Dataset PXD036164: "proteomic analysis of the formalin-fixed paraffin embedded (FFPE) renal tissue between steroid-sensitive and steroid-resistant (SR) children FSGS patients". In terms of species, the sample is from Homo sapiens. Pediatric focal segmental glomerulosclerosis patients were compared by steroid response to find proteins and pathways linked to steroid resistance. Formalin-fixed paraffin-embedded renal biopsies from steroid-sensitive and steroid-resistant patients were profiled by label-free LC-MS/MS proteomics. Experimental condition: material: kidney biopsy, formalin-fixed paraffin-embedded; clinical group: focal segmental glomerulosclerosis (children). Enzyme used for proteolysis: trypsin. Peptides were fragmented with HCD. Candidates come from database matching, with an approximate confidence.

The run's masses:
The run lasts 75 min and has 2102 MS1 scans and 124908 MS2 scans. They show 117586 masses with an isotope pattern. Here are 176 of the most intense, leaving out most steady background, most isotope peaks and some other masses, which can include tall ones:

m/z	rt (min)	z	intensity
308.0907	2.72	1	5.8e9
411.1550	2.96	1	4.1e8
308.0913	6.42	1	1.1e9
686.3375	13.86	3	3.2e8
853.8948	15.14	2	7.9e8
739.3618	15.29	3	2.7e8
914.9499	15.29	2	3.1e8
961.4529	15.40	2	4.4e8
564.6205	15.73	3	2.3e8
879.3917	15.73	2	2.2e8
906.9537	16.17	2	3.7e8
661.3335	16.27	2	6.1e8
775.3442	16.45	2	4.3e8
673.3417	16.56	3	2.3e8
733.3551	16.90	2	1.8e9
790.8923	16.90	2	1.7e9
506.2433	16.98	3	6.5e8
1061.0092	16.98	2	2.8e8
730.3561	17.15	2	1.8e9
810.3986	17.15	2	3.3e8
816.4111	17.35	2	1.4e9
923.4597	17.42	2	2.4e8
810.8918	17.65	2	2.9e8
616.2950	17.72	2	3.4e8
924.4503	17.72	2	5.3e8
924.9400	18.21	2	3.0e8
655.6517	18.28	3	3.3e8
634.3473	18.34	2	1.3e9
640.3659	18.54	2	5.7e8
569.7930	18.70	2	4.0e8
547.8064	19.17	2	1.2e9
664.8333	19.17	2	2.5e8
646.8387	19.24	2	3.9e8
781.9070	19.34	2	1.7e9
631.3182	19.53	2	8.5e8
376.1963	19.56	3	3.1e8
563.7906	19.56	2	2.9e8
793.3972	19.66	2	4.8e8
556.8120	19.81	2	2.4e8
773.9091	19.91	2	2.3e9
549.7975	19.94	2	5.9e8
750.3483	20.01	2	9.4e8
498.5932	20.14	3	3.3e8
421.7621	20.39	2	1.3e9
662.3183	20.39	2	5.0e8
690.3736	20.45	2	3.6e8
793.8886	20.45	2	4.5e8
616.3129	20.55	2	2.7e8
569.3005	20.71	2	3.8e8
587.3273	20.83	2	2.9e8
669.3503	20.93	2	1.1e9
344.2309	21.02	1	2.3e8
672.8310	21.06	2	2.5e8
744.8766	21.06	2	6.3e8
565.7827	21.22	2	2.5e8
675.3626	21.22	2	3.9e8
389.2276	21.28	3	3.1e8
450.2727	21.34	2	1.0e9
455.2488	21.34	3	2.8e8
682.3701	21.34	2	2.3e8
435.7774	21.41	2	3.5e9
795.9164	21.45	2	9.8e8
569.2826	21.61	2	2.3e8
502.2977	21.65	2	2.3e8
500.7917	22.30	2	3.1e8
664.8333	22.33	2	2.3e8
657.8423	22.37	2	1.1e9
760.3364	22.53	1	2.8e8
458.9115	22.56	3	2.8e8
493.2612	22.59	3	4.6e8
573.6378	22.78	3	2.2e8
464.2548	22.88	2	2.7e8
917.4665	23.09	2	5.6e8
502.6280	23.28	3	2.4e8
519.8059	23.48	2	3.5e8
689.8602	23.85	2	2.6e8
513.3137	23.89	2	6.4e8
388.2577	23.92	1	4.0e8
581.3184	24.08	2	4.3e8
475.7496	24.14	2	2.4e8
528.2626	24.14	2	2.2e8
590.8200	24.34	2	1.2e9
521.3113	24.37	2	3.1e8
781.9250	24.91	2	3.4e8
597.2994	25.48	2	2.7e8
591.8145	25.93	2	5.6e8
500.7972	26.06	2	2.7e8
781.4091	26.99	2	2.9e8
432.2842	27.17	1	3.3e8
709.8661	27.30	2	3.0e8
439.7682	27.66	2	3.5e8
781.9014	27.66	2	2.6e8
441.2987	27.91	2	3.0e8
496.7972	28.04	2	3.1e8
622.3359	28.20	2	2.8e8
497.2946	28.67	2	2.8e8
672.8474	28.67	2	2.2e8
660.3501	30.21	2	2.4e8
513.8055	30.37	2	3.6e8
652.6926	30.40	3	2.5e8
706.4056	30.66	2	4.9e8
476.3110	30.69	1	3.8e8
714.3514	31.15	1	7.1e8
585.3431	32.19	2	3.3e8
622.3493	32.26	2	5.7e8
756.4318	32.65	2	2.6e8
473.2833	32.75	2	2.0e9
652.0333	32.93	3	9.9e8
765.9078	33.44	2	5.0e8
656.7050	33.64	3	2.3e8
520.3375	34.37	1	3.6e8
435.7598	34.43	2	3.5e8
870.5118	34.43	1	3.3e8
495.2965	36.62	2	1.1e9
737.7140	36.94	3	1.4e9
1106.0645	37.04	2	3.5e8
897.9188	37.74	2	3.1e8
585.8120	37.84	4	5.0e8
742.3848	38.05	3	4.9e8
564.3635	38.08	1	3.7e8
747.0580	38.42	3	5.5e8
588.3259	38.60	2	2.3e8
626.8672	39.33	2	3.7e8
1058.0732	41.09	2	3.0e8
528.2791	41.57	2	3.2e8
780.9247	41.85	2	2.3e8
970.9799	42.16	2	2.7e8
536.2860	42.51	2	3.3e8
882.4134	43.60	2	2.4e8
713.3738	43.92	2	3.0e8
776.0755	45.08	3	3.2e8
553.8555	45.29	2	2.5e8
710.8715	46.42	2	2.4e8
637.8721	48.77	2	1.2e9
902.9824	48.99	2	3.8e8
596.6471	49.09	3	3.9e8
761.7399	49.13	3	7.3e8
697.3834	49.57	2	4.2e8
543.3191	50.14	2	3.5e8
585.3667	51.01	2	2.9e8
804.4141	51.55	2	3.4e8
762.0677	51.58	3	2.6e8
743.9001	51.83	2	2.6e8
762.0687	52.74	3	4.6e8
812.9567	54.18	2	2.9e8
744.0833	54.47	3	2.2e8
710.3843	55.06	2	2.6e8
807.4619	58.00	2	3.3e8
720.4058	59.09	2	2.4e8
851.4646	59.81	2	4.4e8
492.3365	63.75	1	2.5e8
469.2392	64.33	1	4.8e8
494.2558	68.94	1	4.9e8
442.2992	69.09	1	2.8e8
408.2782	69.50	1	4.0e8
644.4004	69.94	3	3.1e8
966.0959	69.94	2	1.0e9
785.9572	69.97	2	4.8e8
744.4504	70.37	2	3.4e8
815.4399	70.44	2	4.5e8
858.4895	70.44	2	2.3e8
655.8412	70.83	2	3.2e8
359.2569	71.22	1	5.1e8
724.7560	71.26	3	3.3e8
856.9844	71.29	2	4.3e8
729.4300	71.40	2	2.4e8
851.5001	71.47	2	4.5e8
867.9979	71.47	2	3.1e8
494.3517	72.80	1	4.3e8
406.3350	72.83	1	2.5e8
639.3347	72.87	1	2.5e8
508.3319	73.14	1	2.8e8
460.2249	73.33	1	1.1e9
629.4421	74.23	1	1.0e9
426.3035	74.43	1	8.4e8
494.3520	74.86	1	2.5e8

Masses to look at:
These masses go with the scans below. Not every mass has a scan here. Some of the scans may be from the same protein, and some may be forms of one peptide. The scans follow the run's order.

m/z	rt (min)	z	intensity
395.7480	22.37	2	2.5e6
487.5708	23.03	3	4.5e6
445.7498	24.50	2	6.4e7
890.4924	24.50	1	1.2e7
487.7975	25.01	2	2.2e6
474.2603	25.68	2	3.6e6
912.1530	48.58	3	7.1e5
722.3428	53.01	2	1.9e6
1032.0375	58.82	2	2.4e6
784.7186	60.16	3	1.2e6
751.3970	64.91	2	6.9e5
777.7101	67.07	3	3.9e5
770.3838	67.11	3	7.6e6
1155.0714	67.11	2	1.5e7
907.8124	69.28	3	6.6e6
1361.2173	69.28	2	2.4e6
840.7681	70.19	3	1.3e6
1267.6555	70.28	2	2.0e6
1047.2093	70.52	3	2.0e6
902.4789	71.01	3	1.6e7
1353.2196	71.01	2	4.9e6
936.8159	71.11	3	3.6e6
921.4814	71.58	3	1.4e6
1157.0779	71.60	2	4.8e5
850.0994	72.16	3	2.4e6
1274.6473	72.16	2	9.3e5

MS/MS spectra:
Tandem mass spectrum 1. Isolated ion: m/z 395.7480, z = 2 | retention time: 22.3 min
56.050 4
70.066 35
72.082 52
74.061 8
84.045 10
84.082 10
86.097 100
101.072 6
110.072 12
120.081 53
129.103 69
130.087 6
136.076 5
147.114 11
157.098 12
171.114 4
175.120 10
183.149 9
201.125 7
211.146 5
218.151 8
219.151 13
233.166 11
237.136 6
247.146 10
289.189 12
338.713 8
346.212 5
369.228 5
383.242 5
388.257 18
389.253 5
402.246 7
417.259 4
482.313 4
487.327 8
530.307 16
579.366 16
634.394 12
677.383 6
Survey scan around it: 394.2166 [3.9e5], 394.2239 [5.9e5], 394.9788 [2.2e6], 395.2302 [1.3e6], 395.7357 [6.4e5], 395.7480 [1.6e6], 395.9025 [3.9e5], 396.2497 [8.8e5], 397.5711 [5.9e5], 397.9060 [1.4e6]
What each peak is:
y1: 147.114
y2: 218.151
y3: 289.189
y4: 388.257
y5: 487.327
y6: 634.394
b2: 157.098
y1-NH3: 130.087
y2-NH3: 201.125
a2: 129.103
int. VA: 171.114
int. VF-CO: 219.151
int. VF: 247.146
int. VFV: 346.212
V immonium: 72.082
K-NH3 immonium: 84.082
F immonium: 120.081
Top hit: GVFVVAAK
Match confidence: 99%
Protein: 3-ketoacyl-CoA thiolase, mitochondrial (ACAA2, P42765)

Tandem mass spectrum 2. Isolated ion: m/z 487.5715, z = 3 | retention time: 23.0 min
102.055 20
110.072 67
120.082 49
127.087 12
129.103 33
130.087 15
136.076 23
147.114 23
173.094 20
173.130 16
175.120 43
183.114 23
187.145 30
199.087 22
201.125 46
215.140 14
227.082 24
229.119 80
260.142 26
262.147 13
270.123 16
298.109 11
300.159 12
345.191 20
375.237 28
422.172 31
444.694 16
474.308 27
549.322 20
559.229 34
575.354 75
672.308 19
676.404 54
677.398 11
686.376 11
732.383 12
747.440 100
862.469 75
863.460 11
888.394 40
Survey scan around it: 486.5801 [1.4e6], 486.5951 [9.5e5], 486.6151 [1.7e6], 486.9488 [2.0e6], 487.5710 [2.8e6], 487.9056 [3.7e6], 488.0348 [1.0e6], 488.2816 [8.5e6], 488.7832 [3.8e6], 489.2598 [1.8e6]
What each peak is:
y1: 175.120
b3: 300.159
b6: 672.308
E immonium: 102.055
Top hit: ALDEDKEAEGDLR
Match confidence: 55%
Protein: Spermatogenesis-associated protein 31E1 (SPATA31E1, Q6ZUB1), if the peptide is right

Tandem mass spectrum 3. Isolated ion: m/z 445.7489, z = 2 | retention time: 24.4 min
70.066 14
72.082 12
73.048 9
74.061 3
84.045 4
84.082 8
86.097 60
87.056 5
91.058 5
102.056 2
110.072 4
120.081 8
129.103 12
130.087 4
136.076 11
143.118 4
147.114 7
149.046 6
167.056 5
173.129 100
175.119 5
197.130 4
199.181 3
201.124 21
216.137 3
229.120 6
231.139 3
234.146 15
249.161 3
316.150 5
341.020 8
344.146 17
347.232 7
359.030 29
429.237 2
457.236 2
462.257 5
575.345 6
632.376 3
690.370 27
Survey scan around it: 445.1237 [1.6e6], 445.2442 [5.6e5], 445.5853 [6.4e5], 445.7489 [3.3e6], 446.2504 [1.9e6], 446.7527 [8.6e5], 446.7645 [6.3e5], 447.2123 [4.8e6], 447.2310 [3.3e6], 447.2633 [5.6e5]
What each peak is:
y1: 147.114
y2: 234.146
y3: 347.232
y4: 462.257
y5: 575.345
y6: 690.370
b2: 201.124
b3: 316.150
b4: 429.237
y1-H2O: 129.103
y1-NH3: 130.087
y2-H2O: 216.137
a2: 173.129
int. LD: 229.120
int. DLD: 344.146
K-NH3 immonium: 84.082
L/I immonium: 86.097
Top hit: SLDLDISK
Match confidence: 99%
Protein: 3-ketoacyl-CoA thiolase, mitochondrial (ACAA2, P42765)

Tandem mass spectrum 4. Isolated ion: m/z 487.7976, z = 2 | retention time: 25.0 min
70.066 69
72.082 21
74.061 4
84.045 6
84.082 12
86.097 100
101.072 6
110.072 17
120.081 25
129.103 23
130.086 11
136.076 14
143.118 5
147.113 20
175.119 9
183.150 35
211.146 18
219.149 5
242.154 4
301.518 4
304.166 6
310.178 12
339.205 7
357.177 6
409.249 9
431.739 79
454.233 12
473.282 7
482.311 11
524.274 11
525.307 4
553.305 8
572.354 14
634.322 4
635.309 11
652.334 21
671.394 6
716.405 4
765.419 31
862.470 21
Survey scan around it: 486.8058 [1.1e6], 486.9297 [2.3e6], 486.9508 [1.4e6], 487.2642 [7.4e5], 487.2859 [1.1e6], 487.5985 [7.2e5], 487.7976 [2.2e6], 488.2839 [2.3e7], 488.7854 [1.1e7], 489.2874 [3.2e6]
What each peak is:
y1: 175.119
y4: 473.282
y5: 572.354
b3: 304.166
a2: 129.103
V immonium: 72.082
F immonium: 120.081
Top hit: GVFVVAAK[+27.9949]R
Match confidence: 65%
Protein: 3-ketoacyl-CoA thiolase, mitochondrial (ACAA2, P42765), if the peptide is right

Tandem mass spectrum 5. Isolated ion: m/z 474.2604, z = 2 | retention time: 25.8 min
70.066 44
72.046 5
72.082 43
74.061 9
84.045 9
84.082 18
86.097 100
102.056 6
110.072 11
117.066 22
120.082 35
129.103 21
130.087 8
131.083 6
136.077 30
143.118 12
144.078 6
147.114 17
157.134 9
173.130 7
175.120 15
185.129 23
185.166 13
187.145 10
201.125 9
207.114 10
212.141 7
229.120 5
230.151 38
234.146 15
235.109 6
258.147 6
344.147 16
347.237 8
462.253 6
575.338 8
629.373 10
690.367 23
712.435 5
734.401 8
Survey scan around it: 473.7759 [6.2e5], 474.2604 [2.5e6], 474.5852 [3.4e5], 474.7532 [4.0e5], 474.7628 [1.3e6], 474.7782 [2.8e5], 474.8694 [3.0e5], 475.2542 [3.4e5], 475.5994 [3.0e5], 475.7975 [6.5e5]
Against scan 3, this peptide measures about 57.02 Da heavier. The peaks in common include that scan's y1, y2, y4, y5 and y6. Shifted by that mass: scan 3's b2 to 258.147.
What each peak is:
y1: 147.114
y2: 234.146
y4: 462.253
y5: 575.338
y6: 690.367
b2: 258.147
y1-H2O: 129.103
y1-NH3: 130.087
a1: 117.066
a2: 230.151
int. DLD: 344.147
K-NH3 immonium: 84.082
L/I immonium: 86.097
Top hit: [+57.0215]-SLDLDISK
Match confidence: 70%
Protein: 3-ketoacyl-CoA thiolase, mitochondrial (ACAA2, P42765), if the peptide is right

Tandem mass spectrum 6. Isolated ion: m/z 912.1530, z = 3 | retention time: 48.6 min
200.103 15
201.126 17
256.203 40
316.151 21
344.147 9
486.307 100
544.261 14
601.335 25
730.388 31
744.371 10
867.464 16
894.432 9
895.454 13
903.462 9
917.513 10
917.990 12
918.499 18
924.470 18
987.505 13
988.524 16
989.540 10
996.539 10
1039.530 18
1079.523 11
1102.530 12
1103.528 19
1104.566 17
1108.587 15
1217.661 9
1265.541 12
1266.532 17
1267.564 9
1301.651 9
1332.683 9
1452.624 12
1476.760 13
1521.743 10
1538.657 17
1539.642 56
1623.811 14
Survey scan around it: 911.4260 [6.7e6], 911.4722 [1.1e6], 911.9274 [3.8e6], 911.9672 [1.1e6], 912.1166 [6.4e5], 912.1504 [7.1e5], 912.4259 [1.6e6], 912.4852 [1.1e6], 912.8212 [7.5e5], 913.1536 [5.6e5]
What each peak is:
y8: 730.388
y10: 924.470
y12: 1108.587
y19(2+): 867.464
y20(2+): 917.990
y22(2+): 1039.530
b2: 201.126
b3: 316.151
b5: 544.261
b7: 744.371
y15-NH3: 1332.683
y21-NH3(2+): 987.505
int. DLD: 344.147
y20(2+) M+1: 918.499
Top hit: SLDLDISK[+27.9949]TNVNGGAIALGHPLGGSGSR
Match confidence: 40%
Protein: 3-ketoacyl-CoA thiolase, mitochondrial (ACAA2, P42765), if the peptide is right

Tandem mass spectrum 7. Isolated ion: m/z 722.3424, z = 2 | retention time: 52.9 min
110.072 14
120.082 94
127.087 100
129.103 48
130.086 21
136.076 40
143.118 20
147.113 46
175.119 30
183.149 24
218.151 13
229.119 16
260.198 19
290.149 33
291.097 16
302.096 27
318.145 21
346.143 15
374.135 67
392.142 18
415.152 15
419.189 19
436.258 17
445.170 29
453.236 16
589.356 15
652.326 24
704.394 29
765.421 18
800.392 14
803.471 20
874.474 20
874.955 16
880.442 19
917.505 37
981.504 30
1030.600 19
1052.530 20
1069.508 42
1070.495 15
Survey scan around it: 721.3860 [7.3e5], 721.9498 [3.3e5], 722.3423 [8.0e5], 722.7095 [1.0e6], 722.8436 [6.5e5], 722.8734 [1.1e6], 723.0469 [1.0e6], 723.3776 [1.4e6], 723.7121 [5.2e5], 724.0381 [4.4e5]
What each peak is:
y1: 147.113
y2: 218.151
y4: 436.258
y6: 652.326
y7: 765.421
y8: 880.442
y9: 981.504
y10: 1052.530
b2: 291.097
b3: 392.142
y1-H2O: 129.103
y1-NH3: 130.086
b3-H2O: 374.135
b4-H2O: 445.170
int. FAA: 290.149
F immonium: 120.082
Top hit: [+27.9949]-DFTATDLSEFAAK
Match confidence: 85%
Protein: 3-ketoacyl-CoA thiolase, mitochondrial (ACAA2, P42765)

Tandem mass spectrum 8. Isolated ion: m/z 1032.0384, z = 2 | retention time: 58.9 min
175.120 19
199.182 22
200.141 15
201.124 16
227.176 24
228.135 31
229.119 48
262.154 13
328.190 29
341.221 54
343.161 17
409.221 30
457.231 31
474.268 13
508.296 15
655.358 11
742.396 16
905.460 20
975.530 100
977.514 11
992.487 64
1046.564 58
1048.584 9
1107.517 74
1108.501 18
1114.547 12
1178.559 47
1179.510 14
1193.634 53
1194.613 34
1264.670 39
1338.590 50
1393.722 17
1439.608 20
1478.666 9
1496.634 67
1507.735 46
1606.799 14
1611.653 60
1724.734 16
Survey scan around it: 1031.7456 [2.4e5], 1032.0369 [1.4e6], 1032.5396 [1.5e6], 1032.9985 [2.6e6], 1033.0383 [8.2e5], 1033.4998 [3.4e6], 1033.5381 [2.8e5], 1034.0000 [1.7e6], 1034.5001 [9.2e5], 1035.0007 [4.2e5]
What each peak is:
y1: 175.120
y4: 474.268
y8: 975.530
y9: 1046.564
y10: 1193.634
y11: 1264.670
y12: 1393.722
b2: 229.119
b3: 328.190
b4: 457.231
a2: 201.124
int. EVN: 343.161
Top hit: DLVEVNEAFAPQYLAVER
Match confidence: 99%
Protein: 3-ketoacyl-CoA thiolase, mitochondrial (ACAA2, P42765)

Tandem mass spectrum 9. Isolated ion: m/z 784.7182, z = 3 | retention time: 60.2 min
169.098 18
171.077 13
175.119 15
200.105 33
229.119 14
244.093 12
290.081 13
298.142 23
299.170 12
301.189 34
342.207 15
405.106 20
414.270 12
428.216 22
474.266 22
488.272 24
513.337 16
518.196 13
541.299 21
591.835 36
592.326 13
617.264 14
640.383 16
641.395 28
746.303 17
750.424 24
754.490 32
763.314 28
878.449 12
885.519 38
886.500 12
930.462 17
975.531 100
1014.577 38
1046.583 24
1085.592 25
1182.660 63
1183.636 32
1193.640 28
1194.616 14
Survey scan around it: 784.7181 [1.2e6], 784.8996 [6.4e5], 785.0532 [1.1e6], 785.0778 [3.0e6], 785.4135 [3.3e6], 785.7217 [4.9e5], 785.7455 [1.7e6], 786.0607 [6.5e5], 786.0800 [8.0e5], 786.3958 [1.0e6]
Compared with scan 8, the neutral mass is about 289.07 Da heavier. Shared peaks include that scan's y1, y4, y8, y9 and y10. Shifted by that mass: that scan's b2 to 518.196 (b4 here), b3 to 617.264 (b5 here), b4 to 746.303 (b6 here).
What each peak is:
y1: 175.119
y4: 474.266
y6: 750.424
y8: 975.531
y8(2+): 488.272
y9: 1046.583
y10: 1193.640
b2: 290.081
b3: 405.106
b4: 518.196
b5: 617.264
b6: 746.303
int. LVE: 342.207
Top hit: [+43.0058]-DMDLVEVNEAFAPQYLAVER
Match confidence: 80%
Protein: 3-ketoacyl-CoA thiolase, mitochondrial (ACAA2, P42765), if the peptide is right

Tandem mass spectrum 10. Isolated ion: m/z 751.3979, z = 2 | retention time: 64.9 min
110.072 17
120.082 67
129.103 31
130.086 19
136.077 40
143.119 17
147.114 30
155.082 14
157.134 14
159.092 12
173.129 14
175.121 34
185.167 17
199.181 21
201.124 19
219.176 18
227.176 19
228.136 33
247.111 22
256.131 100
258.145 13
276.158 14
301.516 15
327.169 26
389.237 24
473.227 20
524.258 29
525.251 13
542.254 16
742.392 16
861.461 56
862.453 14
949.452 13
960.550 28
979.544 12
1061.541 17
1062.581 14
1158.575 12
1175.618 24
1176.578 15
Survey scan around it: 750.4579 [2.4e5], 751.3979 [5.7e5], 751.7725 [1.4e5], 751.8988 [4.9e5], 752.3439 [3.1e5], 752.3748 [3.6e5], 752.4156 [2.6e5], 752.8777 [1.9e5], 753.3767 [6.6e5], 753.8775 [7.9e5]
What each peak is:
y1: 147.114
y2: 276.158
y3: 389.237
y7: 861.461
y10: 1175.618
b2: 256.131
b3: 327.169
b5: 542.254
y1-H2O: 129.103
y1-NH3: 130.086
y2-H2O: 258.145
y10-NH3: 1158.575
b5-H2O: 524.258
a2: 228.136
parent-H2O(2+): 742.392
int. TV-CO: 173.129
int. IL-CO: 199.181
int. TV: 201.124
int. IL: 227.176
int. TEEI: 473.227
Top hit: [+27.9949]-NLANTVTEEILEK
Match confidence: 90%
Protein: Heterogeneous nuclear ribonucleoprotein Q (SYNCRIP, O60506)

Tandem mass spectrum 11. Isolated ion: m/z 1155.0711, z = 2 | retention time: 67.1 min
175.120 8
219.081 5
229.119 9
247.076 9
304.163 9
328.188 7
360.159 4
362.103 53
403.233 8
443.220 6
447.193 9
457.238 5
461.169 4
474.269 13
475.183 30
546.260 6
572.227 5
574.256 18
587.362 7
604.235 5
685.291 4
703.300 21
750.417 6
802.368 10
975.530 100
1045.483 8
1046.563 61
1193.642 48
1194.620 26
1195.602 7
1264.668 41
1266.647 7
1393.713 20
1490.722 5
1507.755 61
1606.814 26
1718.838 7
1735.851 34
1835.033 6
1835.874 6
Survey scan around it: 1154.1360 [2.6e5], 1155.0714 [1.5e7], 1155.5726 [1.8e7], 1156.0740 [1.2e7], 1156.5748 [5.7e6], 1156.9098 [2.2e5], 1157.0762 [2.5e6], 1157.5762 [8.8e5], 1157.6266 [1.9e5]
Against scan 8, this peptide measures about 246.07 Da heavier. Shared peaks include scan 8's y1, y4, y8, y9, y10, y11 and y12. Shifted by that mass: that scan's b2 to 475.183 (b4 here), b3 to 574.256 (b5 here), b4 to 703.300 (b6 here).
What each peak is:
y1: 175.120
y2: 304.163
y3: 403.233
y4: 474.269
y5: 587.362
y6: 750.417
y8: 975.530
y9: 1046.563
y10: 1193.642
y11: 1264.668
y12: 1393.713
y13: 1507.755
y14: 1606.814
y15: 1735.851
b2: 247.076
b3: 362.103
b4: 475.183
b5: 574.256
b6: 703.300
b7: 802.368
b16: 1835.874
y4-NH3: 457.238
y13-NH3: 1490.722
y15-NH3: 1718.838
b6-H2O: 685.291
a2: 219.081
a4: 447.193
a5: 546.260
int. DL: 229.119
int. DLV: 328.188
int. MDL: 360.159
Top hit: DMDLVEVNEAFAPQYLAVER
Match confidence: 99%
Protein: 3-ketoacyl-CoA thiolase, mitochondrial (ACAA2, P42765)

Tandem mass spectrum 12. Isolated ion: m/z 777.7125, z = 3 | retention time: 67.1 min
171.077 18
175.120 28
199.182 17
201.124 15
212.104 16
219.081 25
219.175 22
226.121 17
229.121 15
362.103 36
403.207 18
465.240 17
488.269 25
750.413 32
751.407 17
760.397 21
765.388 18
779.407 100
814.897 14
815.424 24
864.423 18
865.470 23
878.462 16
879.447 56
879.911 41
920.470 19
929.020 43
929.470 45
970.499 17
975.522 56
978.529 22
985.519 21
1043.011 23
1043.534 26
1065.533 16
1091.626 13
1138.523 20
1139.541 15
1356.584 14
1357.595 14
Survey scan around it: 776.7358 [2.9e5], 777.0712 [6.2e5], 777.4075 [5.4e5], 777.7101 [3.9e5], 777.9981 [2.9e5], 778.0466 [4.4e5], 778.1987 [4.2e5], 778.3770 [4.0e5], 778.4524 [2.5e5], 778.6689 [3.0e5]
What each peak is:
y1: 175.120
y6: 750.413
y7: 878.462
y8: 975.522
y8(2+): 488.269
y14(2+): 814.897
y17(2+): 985.519
y18(2+): 1043.011
b3: 362.103
b12: 1356.584
y4-NH3(2+): 229.121
a2: 219.081
b12 M+1: 1357.595
Top hit: DMDLVEVNEAFAPQYLAVER and a sodium ion in place of a proton (+21.982 Da), position not fixed by the fragments
Match confidence: 40%
Protein: 3-ketoacyl-CoA thiolase, mitochondrial (ACAA2, P42765), if the peptide is right

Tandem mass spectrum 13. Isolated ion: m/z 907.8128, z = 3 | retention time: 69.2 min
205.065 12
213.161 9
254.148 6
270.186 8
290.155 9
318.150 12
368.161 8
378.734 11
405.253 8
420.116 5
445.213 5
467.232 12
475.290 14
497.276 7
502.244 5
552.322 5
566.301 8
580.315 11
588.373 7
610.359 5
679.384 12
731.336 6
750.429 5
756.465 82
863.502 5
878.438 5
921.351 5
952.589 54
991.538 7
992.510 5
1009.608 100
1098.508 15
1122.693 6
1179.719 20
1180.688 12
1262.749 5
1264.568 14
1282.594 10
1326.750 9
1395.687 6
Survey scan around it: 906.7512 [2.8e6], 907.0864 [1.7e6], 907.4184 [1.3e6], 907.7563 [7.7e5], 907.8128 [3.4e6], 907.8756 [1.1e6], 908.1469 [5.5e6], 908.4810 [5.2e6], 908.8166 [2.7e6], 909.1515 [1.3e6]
What each peak is:
y5: 475.290
y6: 588.373
y8: 756.465
y8(2+): 378.734
y10: 952.589
y11: 1009.608
y12: 1122.693
y13: 1179.719
y14: 1326.750
b2: 213.161
b3: 270.186
b5: 580.315
b6: 679.384
b10: 1098.508
b12: 1282.594
y14-CH4SO: 1262.749
b12-H2O: 1264.568
a5: 552.322
int. M[+15.9949]G: 205.065
int. IM[+15.9949]G: 318.150
int. GYF: 368.161
int. PSIM[+15.9949]: 445.213
int. VGYF: 467.232
int. PAISGA: 497.276
Top hit: IVGYFVSGC[+57.0215]DPSIM[+15.9949]GIGPVPAISGALK
Match confidence: 99%
Protein: 3-ketoacyl-CoA thiolase, mitochondrial (ACAA2, P42765)

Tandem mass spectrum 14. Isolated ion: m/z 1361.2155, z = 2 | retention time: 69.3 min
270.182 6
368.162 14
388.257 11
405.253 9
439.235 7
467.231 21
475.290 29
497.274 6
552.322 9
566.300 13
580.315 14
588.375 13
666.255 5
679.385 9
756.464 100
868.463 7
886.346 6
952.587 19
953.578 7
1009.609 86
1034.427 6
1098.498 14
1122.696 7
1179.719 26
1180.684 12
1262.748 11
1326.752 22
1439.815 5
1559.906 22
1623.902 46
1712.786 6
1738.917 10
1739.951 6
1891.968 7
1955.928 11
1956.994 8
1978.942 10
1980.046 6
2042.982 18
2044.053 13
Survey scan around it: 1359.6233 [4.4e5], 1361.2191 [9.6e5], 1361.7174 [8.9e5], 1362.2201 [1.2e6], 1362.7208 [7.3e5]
Same neutral mass as scan 13, in a different charge state and at about the same time. The peaks in common include that scan's y5, y6, y8, y10, y11, y12, y13 and y14.
What each peak is:
y4: 388.257
y5: 475.290
y6: 588.375
y8: 756.464
y10: 952.587
y11: 1009.609
y12: 1122.696
y13: 1179.719
y14: 1326.752
b3: 270.182
b5: 580.315
b6: 679.385
b10: 1098.498
y14-CH4SO: 1262.748
a5: 552.322
int. GYF: 368.162
int. VGYF: 467.231
int. PAISGA: 497.274
Top hit: IVGYFVSGC[+57.0215]DPSIM[+15.9949]GIGPVPAISGALK
Match confidence: 99%
Protein: 3-ketoacyl-CoA thiolase, mitochondrial (ACAA2, P42765)

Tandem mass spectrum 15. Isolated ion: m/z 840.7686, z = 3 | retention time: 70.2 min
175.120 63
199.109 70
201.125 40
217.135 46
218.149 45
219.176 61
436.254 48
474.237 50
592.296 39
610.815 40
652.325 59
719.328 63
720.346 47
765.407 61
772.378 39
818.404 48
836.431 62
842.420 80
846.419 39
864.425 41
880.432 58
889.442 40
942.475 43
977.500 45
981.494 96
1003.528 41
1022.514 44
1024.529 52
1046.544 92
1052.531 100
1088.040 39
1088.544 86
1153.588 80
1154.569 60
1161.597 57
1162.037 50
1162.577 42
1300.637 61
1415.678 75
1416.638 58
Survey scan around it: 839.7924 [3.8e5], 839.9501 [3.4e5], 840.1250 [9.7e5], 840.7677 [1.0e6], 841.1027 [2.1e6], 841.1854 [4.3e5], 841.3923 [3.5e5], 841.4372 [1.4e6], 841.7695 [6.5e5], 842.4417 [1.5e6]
Compared with scan 7, the neutral mass is about 1076.61 Da heavier. The peaks in common include that scan's y2, y4, y6, y7, y8, y9 and y10.
What each peak is:
y2: 218.149
y4: 436.254
y6: 652.325
y7: 765.407
y8: 880.432
y9: 981.494
y10: 1052.531
y11: 1153.588
y12: 1300.637
y13: 1415.678
y14(2+): 772.378
y18(2+): 942.475
y21(2+): 1088.040
y22(2+): 1161.597
b2: 199.109
b5: 474.237
b9: 864.425
b10: 977.500
b12(2+): 610.815
y2-NH3: 201.125
b9-H2O: 846.419
a9: 836.431
y21(2+) M+1: 1088.544
Top hit: TPFGAYGGLLKDFTATDLSEFAAK
Match confidence: 99%
Protein: 3-ketoacyl-CoA thiolase, mitochondrial (ACAA2, P42765)

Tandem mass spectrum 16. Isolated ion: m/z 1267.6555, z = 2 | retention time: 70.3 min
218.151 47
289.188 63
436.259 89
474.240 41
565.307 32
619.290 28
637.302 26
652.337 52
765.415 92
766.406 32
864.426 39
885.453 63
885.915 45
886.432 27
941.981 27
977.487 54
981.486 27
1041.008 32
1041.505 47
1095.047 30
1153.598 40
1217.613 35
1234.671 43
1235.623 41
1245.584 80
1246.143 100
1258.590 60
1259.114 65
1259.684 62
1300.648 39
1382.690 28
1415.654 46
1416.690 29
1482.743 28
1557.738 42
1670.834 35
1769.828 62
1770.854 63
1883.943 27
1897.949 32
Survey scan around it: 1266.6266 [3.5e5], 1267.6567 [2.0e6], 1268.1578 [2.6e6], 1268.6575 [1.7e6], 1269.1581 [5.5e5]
Against scan 15, this peptide measures about 14.01 Da heavier. The peaks in common include that scan's b9, y2, y4, y6, y7, y9, y12 and y13. Moved by the same mass, divided by the ion's charge: that scan's y21(2+) to 1095.047.
What each peak is:
y2: 218.151
y3: 289.188
y4: 436.259
y5: 565.307
y6: 652.337
y7: 765.415
y9: 981.486
y12: 1300.648
y13: 1415.654
y15: 1670.834
y21(2+): 1095.047
b5: 474.240
b6: 637.302
b9: 864.426
b12: 1234.671
b14: 1482.743
b17(2+): 885.453
b18(2+): 941.981
b6-H2O: 619.290
b12-NH3: 1217.613
b20-H2O(2+): 1041.008
b20-NH3(2+): 1041.505
parent-NH3(2+): 1259.114
Top hit: TPFGAYGGLLK[+14.0157]DFTATDLSEFAAK
Match confidence: 80%
Lower-ranked matches: TPFGAYGGLLKD[+14.0157]FTATDLSEFAAK 5%
Positional isomers that this scan does not fully resolve.
Protein: 3-ketoacyl-CoA thiolase, mitochondrial (ACAA2, P42765)

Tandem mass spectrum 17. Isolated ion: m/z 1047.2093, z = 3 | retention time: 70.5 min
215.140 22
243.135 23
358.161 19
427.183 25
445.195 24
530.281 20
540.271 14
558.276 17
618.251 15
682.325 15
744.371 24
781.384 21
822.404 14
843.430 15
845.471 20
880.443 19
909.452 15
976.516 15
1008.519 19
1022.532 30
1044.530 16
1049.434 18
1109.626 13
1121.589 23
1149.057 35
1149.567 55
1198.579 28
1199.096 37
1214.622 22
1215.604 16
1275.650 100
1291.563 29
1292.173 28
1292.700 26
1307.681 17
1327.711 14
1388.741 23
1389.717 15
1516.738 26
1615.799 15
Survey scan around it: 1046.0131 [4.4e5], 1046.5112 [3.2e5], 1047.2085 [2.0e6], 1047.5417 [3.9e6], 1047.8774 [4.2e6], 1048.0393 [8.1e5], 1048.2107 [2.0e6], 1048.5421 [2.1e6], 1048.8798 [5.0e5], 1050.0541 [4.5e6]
What each peak is:
y8: 845.471
y9: 976.516
y12: 1275.650
y13: 1388.741
b2: 243.135
b3: 358.161
b4: 445.195
b5: 558.276
b6: 744.371
b7: 843.430
b21(2+): 1198.579
b4-H2O: 427.183
b5-H2O: 540.271
a2: 215.140
a5: 530.281
Top hit: LEDSLWVSLTDQHVQLPMAMTAENLAVK
Match confidence: 90%
Protein: 3-ketoacyl-CoA thiolase, mitochondrial (ACAA2, P42765)

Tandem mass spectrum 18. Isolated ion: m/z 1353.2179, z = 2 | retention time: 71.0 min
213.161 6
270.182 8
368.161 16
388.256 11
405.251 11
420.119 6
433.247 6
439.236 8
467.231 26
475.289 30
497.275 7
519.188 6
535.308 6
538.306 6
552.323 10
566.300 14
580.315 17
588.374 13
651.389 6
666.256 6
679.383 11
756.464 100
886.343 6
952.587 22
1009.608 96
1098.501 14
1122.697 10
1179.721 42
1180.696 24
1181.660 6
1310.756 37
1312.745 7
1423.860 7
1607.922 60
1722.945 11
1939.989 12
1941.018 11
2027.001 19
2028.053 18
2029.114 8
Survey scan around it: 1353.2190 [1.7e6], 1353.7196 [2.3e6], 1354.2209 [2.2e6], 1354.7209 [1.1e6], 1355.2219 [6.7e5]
Compared with scan 14, the neutral mass is about 16.00 Da lighter. Shared peaks include scan 14's y4, y5, y6, y8, y10, y11, y12 and y13. Moved by the same mass: scan 14's y14 to 1310.756.
What each peak is:
y4: 388.256
y5: 475.289
y6: 588.374
y8: 756.464
y10: 952.587
y11: 1009.608
y12: 1122.697
y13: 1179.721
y14: 1310.756
y17: 1607.922
y18: 1722.945
y20: 1939.989
b2: 213.161
b3: 270.182
b4: 433.247
b5: 580.315
b6: 679.383
b10: 1098.501
a4: 405.251
a5: 552.323
a6: 651.389
int. GYF: 368.161
int. SGC[+57.0215]D: 420.119
int. VGYF: 467.231
int. PAISGA: 497.275
Top hit: IVGYFVSGC[+57.0215]DPSIMGIGPVPAISGALK
Match confidence: 99%
Protein: 3-ketoacyl-CoA thiolase, mitochondrial (ACAA2, P42765)

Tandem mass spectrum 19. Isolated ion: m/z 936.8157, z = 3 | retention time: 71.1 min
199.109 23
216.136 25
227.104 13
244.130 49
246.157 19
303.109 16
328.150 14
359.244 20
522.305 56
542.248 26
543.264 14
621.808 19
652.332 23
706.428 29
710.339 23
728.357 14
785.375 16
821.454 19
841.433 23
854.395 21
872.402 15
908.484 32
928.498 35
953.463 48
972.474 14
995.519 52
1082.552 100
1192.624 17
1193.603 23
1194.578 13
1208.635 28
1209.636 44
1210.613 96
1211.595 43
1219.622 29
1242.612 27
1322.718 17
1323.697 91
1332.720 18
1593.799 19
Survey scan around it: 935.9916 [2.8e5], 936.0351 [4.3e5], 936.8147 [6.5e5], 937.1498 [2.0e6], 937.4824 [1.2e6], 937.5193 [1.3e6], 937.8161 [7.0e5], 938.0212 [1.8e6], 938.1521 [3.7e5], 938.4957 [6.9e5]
What each peak is:
y2: 246.157
y3: 359.244
y4: 522.305
y6: 706.428
y7: 821.454
y8: 908.484
y9: 995.519
y10: 1082.552
y11: 1210.613
y12: 1323.697
b2: 244.130
b7: 785.375
b8: 872.402
b6-H2O: 652.332
b8-H2O: 854.395
b9-H2O: 953.463
a2: 216.136
int. PE-CO: 199.109
int. PE: 227.104
int. PET: 328.150
int. PETVD: 542.248
Top hit: [+57.0215]-VSPETVDSVIMGNVLQSSSDAIYLAR
Match confidence: 70%
Protein: 3-ketoacyl-CoA thiolase, mitochondrial (ACAA2, P42765), if the peptide is right

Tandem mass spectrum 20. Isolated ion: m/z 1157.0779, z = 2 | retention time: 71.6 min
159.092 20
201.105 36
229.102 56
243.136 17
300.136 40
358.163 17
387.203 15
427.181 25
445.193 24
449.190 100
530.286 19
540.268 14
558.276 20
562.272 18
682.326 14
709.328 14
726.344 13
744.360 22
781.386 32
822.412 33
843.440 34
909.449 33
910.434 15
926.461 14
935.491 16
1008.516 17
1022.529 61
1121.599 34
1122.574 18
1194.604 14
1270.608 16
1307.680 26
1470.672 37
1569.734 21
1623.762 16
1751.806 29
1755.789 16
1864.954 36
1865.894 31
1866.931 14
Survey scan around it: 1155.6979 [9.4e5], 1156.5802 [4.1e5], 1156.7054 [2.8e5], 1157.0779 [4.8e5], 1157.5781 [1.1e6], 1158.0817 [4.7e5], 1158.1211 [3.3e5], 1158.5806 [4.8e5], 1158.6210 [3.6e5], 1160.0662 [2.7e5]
Compared with scan 17, this peptide measures about 826.46 Da lighter. Recurring here: scan 17's b2, b3, b4, b5, b6 and b7. Shifted by that mass: that scan's y12 to 449.190 (y4 here), y13 to 562.272 (y5 here).
What each peak is:
y4: 449.190
y5: 562.272
y8: 926.461
y11: 1270.608
b2: 243.136
b3: 358.163
b4: 445.193
b5: 558.276
b6: 744.360
b7: 843.440
b16: 1864.954
y8-NH3: 909.449
b4-H2O: 427.181
b5-H2O: 540.268
b6-H2O: 726.344
a5: 530.286
int. PM-CO: 201.105
int. PM: 229.102
int. SLW: 387.203
W immonium: 159.092
Top hit: LEDSLWVSLTDQHVQLPMAM
Match confidence: 99%
Protein: 3-ketoacyl-CoA thiolase, mitochondrial (ACAA2, P42765)

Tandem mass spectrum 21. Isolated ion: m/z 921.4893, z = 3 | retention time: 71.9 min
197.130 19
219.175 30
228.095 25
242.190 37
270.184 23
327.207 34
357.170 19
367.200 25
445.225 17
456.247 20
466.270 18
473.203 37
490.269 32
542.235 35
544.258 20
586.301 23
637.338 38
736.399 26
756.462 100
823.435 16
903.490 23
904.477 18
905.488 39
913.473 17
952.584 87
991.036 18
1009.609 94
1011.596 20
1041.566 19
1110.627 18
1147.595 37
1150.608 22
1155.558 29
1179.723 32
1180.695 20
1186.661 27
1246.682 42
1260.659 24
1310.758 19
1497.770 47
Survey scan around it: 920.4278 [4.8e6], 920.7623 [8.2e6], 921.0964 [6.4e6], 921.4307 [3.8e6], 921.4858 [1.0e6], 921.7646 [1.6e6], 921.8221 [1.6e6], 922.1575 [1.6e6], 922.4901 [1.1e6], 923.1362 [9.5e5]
What each peak is:
y8: 756.462
y10: 952.584
y11: 1009.609
y13: 1179.723
y14: 1310.758
b2: 270.184
b3: 327.207
b4: 490.269
b5: 637.338
b6: 736.399
b7: 823.435
a2: 242.190
int. PV: 197.130
Top hit: [+57.0215]-IVGYFVSGC[+57.0215]DPSIMGIGPVPAISGALK
Match confidence: 40%
Protein: 3-ketoacyl-CoA thiolase, mitochondrial (ACAA2, P42765), if the peptide is right

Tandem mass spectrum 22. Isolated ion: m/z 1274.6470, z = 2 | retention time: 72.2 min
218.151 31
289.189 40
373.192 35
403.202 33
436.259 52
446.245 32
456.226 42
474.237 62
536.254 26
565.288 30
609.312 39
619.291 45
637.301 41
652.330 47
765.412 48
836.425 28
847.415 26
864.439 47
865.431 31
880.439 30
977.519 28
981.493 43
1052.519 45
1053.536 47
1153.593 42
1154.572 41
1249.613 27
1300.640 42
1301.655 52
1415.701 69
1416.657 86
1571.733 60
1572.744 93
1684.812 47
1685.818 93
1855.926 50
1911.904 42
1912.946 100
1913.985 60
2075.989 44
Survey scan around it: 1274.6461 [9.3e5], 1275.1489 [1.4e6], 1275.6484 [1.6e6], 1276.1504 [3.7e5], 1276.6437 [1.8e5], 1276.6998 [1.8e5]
Compared with scan 15, this peptide measures about 28.00 Da heavier. The peaks in common include scan 15's y4, y6, y7, y8, y9, y10, y11 and y12.
What each peak is:
y2: 218.151
y3: 289.189
y4: 436.259
y5: 565.288
y6: 652.330
y7: 765.412
y8: 880.439
y9: 981.493
y10: 1052.519
y11: 1153.593
y12: 1300.640
y14: 1571.733
y15: 1684.812
b4: 403.202
b5: 474.237
b6: 637.301
b9: 864.439
b10: 977.519
b5-H2O: 456.226
b6-H2O: 619.291
a5: 446.245
int. PFGAY: 536.254
y12 M+1: 1301.655
y14 M+1: 1572.744
y15 M+1: 1685.818
Top hit: TPFGAYGGLLK[+27.9949]DFTATDLSEFAAK
Match confidence: 90%
Protein: 3-ketoacyl-CoA thiolase, mitochondrial (ACAA2, P42765)

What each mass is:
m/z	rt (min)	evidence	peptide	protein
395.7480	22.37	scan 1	GVFVVAAK	ACAA2
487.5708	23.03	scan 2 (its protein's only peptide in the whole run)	ALDEDKEAEGDLR (uncertain)	SPATA31E1, if the peptide is right (rests on one peptide)
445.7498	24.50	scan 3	SLDLDISK	ACAA2
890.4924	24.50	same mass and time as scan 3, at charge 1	SLDLDISK	ACAA2
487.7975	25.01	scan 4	GVFVVAAK[+27.9949]R (uncertain)	ACAA2, if the peptide is right
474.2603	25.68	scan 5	[+57.0215]-SLDLDISK (uncertain)	ACAA2, if the peptide is right
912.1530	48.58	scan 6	SLDLDISK[+27.9949]TNVNGGAIALGHPLGGSGSR (only a guess)	ACAA2, if the peptide is right
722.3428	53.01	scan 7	[+27.9949]-DFTATDLSEFAAK	ACAA2
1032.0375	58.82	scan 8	DLVEVNEAFAPQYLAVER	ACAA2
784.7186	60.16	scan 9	[+43.0058]-DMDLVEVNEAFAPQYLAVER (uncertain)	ACAA2, if the peptide is right
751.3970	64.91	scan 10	[+27.9949]-NLANTVTEEILEK	SYNCRIP
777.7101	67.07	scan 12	DMDLVEVNEAFAPQYLAVER, carrying a sodium ion in place of a proton (+21.982 Da) at an undetermined site (only a guess)	ACAA2, if the peptide is right
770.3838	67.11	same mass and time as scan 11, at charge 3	DMDLVEVNEAFAPQYLAVER	ACAA2
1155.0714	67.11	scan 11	DMDLVEVNEAFAPQYLAVER	ACAA2
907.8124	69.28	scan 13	IVGYFVSGC[+57.0215]DPSIM[+15.9949]GIGPVPAISGALK	ACAA2
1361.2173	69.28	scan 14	IVGYFVSGC[+57.0215]DPSIM[+15.9949]GIGPVPAISGALK	ACAA2
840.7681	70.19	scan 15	TPFGAYGGLLKDFTATDLSEFAAK	ACAA2
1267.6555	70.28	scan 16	TPFGAYGGLLK[+14.0157]DFTATDLSEFAAK (site uncertain)	ACAA2
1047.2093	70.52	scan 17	LEDSLWVSLTDQHVQLPMAMTAENLAVK	ACAA2
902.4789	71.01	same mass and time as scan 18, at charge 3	IVGYFVSGC[+57.0215]DPSIMGIGPVPAISGALK	ACAA2
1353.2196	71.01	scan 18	IVGYFVSGC[+57.0215]DPSIMGIGPVPAISGALK	ACAA2
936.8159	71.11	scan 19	[+57.0215]-VSPETVDSVIMGNVLQSSSDAIYLAR (uncertain)	ACAA2, if the peptide is right
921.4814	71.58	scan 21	[+57.0215]-IVGYFVSGC[+57.0215]DPSIMGIGPVPAISGALK (only a guess)	ACAA2, if the peptide is right
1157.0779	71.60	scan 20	LEDSLWVSLTDQHVQLPMAM	ACAA2
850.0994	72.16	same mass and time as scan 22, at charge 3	TPFGAYGGLLK[+27.9949]DFTATDLSEFAAK	ACAA2
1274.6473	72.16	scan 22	TPFGAYGGLLK[+27.9949]DFTATDLSEFAAK	ACAA2

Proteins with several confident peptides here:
- Scans 1, 3, 7, 8, 11, 13, 14, 15, 16, 17, 18, 20 and 22: 9 peptides of 3-ketoacyl-CoA thiolase, mitochondrial (ACAA2, P42765). These scans cover residues 6-13, 15-38, 144-171, 279-305 and 313-340 of its 397 residues. Scans 4, 5, 6, 9, 12, 19 and 21 may belong here too.